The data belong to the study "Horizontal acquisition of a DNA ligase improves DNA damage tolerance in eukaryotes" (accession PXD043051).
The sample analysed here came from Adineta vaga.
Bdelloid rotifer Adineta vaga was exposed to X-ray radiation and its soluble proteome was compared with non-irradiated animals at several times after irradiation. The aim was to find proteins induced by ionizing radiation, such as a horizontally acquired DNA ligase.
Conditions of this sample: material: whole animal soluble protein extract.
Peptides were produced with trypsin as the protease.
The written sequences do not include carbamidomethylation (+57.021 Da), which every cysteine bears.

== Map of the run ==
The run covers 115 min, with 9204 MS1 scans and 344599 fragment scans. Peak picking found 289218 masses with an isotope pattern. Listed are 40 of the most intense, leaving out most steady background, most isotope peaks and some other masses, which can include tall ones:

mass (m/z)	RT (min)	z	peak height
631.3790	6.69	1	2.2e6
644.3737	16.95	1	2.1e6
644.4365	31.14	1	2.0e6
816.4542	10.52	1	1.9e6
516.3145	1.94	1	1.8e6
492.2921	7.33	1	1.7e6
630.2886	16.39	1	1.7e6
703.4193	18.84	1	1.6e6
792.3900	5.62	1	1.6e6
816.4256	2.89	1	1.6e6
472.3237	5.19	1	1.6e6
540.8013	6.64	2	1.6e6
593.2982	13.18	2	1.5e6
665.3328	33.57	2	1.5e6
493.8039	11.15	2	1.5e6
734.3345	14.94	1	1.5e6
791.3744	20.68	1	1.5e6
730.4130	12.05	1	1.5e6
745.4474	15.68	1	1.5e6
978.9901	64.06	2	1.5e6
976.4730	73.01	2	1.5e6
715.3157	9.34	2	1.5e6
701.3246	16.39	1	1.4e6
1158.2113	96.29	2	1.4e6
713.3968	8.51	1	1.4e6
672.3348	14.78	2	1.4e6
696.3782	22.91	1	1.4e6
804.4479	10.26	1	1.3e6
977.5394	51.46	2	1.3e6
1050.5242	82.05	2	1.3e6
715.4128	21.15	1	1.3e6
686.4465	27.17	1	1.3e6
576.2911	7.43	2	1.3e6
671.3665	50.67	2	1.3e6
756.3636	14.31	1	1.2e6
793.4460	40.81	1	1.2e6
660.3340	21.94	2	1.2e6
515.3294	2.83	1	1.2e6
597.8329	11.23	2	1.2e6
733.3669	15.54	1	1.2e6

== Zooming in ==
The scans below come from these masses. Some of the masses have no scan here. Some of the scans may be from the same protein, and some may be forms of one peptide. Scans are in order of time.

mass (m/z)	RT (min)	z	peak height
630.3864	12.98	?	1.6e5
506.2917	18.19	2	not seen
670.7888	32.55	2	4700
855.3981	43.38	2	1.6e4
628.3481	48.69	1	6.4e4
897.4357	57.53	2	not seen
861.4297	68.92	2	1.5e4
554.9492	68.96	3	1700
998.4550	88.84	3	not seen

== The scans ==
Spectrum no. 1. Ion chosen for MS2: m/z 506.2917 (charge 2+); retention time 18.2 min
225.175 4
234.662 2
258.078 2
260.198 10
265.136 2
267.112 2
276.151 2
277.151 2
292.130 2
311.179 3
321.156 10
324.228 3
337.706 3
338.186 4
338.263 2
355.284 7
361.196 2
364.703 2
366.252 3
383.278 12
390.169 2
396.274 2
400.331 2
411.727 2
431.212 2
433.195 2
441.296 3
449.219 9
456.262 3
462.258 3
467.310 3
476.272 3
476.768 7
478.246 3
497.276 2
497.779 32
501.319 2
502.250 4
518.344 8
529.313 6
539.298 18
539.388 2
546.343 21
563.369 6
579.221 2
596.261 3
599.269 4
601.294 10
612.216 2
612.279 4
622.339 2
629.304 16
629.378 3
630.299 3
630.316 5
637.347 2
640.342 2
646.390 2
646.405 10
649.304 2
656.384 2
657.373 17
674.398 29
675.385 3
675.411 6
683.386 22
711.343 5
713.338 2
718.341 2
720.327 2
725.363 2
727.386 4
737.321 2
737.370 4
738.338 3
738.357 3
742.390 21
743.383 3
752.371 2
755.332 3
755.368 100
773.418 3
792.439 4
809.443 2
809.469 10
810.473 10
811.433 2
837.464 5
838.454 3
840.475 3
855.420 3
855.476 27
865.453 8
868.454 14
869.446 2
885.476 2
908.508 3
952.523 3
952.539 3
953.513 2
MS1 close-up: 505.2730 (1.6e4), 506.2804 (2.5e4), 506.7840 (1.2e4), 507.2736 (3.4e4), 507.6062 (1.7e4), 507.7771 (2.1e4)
Labelled peaks: y2 338.186, y4 629.304, y5 742.390, y6 855.476, b3 383.278, b4 546.343, b5 674.398, b5 2+ 337.706, b6 837.464, y2-NH3 321.156, y3-NH3 449.219, y4-NH3 612.279, y5-NH3 725.363, y6-NH3 838.454, b3-NH3 366.252, b4-NH3 529.313, b5-H2O 656.384, b5-NH3 657.373, a3 355.284, a4 518.344, a5 646.405, a6 809.469, prec-NH3 2+ 497.779
First choice: RLIYQYR
Confidence: 40%
Competing matches: RLIQYYR (confidence 20%)

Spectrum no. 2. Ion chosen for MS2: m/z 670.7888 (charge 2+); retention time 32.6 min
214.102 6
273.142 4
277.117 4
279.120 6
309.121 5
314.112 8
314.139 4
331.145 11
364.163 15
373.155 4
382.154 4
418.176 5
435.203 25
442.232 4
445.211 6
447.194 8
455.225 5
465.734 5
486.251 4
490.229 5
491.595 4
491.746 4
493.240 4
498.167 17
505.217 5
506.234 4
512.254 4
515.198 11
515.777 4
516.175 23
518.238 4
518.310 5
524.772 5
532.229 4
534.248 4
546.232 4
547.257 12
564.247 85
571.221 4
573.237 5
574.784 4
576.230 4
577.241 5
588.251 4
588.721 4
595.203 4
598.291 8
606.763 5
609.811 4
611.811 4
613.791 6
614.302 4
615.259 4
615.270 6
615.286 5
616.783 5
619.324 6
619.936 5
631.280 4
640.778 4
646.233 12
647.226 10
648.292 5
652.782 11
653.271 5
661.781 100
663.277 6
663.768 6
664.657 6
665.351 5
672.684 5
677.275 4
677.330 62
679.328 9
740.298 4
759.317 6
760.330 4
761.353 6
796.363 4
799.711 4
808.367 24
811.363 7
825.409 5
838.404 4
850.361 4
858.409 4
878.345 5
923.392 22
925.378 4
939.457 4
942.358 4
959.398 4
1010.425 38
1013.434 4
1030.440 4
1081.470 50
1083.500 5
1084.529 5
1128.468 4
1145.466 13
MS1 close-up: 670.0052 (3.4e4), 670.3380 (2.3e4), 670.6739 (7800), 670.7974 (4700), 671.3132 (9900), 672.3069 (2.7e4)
Labelled peaks: y3 364.163, y4 435.203, y5 564.247, y6 677.330, y7 808.367, y8 923.392, y9 1010.425, y10 1081.470, y11 2+ 606.763, b3 331.145, b4 418.176, y5-H2O 546.232, y10-H2O 2+ 532.229, b3-NH3 314.112, b5-H2O 515.198, b5-NH3 516.175, b6-H2O 646.233, b6-NH3 647.226, b7-H2O 759.317, b9-H2O 959.398, prec-H2O 2+ 661.781, internal MIEA 445.211, internal SDMI 447.194
First choice: QMASDMIEACGK
Confidence: 99%
Competing matches: none found

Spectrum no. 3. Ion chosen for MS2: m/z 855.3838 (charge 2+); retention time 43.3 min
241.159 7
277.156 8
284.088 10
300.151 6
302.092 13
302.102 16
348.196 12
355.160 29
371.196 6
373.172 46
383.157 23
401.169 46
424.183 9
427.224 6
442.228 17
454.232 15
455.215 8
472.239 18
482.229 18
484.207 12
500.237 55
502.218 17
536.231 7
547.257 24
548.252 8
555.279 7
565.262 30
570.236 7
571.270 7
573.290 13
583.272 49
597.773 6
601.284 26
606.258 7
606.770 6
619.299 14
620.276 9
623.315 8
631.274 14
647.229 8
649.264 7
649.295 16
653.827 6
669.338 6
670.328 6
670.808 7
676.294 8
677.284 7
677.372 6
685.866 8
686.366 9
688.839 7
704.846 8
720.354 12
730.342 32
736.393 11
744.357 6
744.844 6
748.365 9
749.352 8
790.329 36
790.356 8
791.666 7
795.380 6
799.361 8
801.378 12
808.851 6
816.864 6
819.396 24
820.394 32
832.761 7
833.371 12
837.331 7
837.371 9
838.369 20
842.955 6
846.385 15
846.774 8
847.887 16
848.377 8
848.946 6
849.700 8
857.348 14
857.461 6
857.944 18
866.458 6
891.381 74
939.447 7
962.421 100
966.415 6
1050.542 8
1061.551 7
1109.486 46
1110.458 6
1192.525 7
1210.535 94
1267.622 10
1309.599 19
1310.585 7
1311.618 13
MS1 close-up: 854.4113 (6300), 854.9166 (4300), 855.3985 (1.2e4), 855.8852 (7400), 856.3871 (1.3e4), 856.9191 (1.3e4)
Labelled peaks: y4 547.257, y5 676.294, y6 790.329, y7 891.381, y8 962.421, y9 1109.486, y10 1210.535, y11 1309.599, y12 2+ 704.846, b3 302.102, b4 401.169, b5 500.237, b6 601.284, b7 748.365, b8 819.396, y10-H2O 1192.525, b3-H2O 284.088, b4-H2O 383.157, b5-H2O 482.229, b6-H2O 583.272, b7-H2O 730.342, b8-H2O 801.378, a4 373.172, a5 472.239, a6 573.290, prec-H2O 2+ 846.385, internal GDVV 371.196
First choice: EGDVVTFATNEENER
Confidence: 99%
Competing matches: none found

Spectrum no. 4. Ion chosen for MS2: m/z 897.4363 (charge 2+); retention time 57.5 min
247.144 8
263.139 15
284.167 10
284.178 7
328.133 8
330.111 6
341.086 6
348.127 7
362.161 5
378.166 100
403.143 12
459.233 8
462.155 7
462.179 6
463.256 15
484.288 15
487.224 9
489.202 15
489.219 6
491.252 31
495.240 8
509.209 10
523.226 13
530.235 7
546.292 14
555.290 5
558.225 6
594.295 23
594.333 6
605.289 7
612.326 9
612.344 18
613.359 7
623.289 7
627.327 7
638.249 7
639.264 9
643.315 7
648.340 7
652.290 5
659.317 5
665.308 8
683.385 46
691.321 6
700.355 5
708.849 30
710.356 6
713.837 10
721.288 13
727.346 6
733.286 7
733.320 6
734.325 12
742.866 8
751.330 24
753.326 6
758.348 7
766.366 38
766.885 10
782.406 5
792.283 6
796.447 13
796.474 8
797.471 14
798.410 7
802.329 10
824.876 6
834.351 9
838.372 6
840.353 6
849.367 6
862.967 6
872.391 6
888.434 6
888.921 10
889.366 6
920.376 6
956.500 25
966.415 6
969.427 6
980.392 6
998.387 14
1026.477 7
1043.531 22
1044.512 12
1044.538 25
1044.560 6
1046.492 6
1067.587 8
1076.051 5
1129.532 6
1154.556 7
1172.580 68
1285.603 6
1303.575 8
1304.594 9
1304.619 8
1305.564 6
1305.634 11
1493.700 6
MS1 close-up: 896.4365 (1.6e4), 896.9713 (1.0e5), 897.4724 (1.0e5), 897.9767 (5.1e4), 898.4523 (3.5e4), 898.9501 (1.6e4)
Labelled peaks: y2 284.167, y4 484.288, y5 612.344, y6 683.385, y7 796.474, y8 956.500, y9 1043.531, y10 1172.580, y12 2+ 708.849, y13 2+ 766.366, b2 263.139, b3 378.166, b4 491.252, b6 751.330, b7 838.372, b8 998.387, y5-H2O 594.333, y10-H2O 1154.556, y11-H2O 1285.603, y11-H2O 2+ 643.315, b6-H2O 733.320, b8-H2O 980.392, a4 463.256, prec-H2O 2+ 888.434, prec-NH3 2+ 888.921, internal DLME 489.202, y9 iso1 1044.538
First choice: YVDLMESCIAQSIHK
Confidence: 99%
Competing matches: none found

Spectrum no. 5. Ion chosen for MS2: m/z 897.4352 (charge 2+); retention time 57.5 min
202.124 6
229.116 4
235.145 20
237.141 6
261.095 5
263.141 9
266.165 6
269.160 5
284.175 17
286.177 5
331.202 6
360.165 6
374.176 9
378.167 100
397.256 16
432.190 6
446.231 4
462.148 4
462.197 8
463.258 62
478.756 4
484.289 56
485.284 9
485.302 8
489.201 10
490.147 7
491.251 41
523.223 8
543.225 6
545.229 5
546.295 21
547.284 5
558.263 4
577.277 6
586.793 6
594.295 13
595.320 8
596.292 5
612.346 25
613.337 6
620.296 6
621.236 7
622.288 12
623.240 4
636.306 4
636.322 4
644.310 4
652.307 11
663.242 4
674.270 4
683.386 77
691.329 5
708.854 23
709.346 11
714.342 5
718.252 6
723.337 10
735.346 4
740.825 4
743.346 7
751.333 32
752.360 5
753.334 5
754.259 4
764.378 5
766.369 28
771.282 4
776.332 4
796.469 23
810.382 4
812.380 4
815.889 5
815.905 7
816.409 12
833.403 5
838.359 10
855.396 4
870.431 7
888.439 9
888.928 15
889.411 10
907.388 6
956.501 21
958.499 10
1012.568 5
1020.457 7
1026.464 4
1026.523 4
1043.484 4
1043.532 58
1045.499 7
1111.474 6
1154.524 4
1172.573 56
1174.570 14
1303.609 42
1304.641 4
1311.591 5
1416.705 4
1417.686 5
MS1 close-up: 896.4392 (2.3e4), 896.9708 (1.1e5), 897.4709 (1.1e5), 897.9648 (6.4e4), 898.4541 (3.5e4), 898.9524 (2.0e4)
Same precursor as scan 4 and at about the same time. Shared peaks include that scan's y5, y6, y7, y8, y9, y10, y12 2+ and y13 2+.
Labelled peaks: y2 284.175, y3 397.256, y4 484.289, y5 612.346, y6 683.386, y7 796.469, y8 956.501, y8 2+ 478.756, y9 1043.532, y10 1172.573, y10 2+ 586.793, y11 1303.609, y11 2+ 652.307, y12 1416.705, y12 2+ 708.854, y13 2+ 766.369, y14 2+ 815.905, b2 263.141, b3 378.167, b4 491.251, b5 622.288, b6 751.333, b7 838.359, b9 1111.474, y5-NH3 595.320, a2 235.145, a4 463.258, a5 594.295, a6 723.337, prec-H2O 2+ 888.439, prec-NH3 2+ 888.928, internal LME 374.176, internal SCIA 432.190, internal DLME 489.201, y14 2+ iso1 816.409
First choice: YVDLMESCIAQSIHK
Confidence: 99%
Competing matches: none found

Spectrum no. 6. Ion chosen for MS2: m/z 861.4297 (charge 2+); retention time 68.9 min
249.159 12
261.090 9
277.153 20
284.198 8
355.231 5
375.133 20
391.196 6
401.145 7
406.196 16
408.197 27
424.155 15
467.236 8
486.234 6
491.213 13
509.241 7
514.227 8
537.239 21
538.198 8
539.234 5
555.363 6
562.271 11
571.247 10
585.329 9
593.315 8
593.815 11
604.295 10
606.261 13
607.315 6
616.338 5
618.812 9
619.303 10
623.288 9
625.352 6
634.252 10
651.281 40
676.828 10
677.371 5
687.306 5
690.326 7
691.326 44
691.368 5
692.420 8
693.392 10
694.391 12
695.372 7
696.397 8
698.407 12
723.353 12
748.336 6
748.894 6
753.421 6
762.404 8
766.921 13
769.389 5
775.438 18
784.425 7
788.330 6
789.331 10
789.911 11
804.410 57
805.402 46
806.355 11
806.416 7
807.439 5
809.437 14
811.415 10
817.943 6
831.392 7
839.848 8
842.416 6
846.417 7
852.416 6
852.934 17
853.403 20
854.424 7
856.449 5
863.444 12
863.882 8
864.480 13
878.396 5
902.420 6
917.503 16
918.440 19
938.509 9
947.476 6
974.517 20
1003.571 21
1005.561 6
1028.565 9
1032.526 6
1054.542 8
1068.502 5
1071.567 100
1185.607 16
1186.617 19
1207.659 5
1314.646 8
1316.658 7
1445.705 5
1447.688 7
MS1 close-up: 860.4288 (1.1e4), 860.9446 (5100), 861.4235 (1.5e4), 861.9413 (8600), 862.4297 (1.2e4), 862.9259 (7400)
Labelled peaks: y4 491.213, y5 604.295, y6 691.326, y7 804.410, y8 917.503, y9 974.517, y10 1071.567, y11 1185.607, y11 2+ 593.315, y12 1314.646, y13 1445.705, y13 2+ 723.353, b2 277.153, b3 408.197, b4 537.239, b5 651.281, b6 748.336, b8 918.440, y10-NH3 1054.542, b5-NH3 634.252, b7-NH3 788.330, a2 249.159, a4 509.241, a5 623.288, prec-H2O 2+ 852.416, internal ME 261.090, internal GIL 284.198, internal MEN 375.133, internal YME 424.155, internal YMEN 538.198, y11 2+ iso1 593.815, y11 iso1 1186.617
First choice: LYMENPGILSLDDNK
Confidence: 99%
Competing matches: none found

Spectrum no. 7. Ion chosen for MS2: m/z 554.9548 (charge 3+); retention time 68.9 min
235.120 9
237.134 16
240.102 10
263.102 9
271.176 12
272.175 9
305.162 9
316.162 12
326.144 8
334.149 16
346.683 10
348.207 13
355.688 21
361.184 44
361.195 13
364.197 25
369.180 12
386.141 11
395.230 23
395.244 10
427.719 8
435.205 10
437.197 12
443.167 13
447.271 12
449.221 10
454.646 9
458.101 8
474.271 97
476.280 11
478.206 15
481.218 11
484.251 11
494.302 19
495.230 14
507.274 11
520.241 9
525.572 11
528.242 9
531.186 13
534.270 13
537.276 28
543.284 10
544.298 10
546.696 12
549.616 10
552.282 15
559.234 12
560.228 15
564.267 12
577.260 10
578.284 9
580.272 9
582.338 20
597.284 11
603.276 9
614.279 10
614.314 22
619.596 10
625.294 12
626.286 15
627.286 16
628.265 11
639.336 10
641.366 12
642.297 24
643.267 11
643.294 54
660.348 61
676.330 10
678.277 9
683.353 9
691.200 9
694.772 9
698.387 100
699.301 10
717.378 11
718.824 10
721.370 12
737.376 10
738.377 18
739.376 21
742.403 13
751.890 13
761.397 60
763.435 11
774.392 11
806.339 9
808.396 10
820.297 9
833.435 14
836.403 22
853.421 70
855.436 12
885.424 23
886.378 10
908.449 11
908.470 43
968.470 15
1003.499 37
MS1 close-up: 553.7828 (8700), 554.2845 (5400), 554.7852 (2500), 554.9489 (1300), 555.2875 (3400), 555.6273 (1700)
Labelled peaks: y3 361.184, y4 474.271, y5 660.348, y6 761.397, y7 908.470, b4 495.230, b5 642.297, b8 1003.499, b2-NH3 240.102, b4-NH3 478.206, b6-H2O 737.376, b7-NH3 885.424, internal FTW 435.205
First choice: QQTHFIFTWLGER
Confidence: 99%
Competing matches: none found

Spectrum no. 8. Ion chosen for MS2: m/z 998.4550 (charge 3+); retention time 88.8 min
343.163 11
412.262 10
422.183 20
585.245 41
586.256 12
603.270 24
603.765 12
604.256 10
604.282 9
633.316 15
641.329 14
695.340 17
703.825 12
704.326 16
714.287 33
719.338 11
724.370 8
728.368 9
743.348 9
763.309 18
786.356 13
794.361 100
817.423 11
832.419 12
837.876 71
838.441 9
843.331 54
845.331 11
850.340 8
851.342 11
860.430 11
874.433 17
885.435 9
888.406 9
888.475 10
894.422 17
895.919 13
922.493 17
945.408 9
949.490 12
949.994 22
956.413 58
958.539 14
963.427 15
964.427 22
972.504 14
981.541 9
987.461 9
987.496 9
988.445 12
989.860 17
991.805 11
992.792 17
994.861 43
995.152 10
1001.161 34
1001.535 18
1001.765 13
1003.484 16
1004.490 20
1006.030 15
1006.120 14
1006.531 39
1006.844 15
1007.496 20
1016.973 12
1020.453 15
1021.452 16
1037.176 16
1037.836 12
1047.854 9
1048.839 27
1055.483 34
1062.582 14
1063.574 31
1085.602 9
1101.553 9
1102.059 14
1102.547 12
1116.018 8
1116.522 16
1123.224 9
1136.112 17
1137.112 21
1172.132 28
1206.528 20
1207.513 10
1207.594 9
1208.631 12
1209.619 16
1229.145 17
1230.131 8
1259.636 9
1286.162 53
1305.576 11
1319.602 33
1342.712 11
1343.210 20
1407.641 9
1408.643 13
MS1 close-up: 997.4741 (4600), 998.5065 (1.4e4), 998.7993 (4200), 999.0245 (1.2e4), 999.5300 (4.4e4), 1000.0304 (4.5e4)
Labelled peaks: y3 422.183, y4 585.245, y5 714.287, y6 843.331, y7 956.413, y8 1055.483, y10 1305.576, y13 2+ 794.361, y14 2+ 837.876, y15 2+ 894.422, y16 2+ 987.461, y19 2+ 1116.018, b3 343.163, b5 603.270, b6 763.309, b7 850.340, b8 963.427, b9 1020.453, b10 1206.528, b11 1319.602, b5-NH3 586.256, b8-H2O 945.408, b9 iso1 1021.452, y19 2+ iso1 1116.522
First choice: LNDPYCSLGWLSPGQSYVLEEYCSR
Confidence: 99%
Competing matches: none found

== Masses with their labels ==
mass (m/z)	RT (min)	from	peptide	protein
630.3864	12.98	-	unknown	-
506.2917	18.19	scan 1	RLIYQYR (only a guess)	-
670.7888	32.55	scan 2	QMASDMIEACGK	Calcium-dependent secretion activator (A0A813ZGR3)
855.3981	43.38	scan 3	EGDVVTFATNEENER	Calcium-dependent secretion activator (A0A813ZGR3)
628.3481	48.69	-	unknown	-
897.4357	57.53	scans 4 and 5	YVDLMESCIAQSIHK	Calcium-dependent secretion activator (A0A813ZGR3)
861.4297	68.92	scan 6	LYMENPGILSLDDNK	Calcium-dependent secretion activator (A0A813ZGR3)
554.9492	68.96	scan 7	QQTHFIFTWLGER	Calcium-dependent secretion activator (A0A813ZGR3)
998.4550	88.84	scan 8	LNDPYCSLGWLSPGQSYVLEEYCSR	a variant or close relative of Calcium-dependent secretion activator (A0A813ZGR3)

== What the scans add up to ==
- Scans 2, 3, 4, 5, 6, 7 and 8: 6 peptides of Calcium-dependent secretion activator (EDS130_LOCUS9698, A0A813ZGR3, Adineta ricciae) or of its close relatives.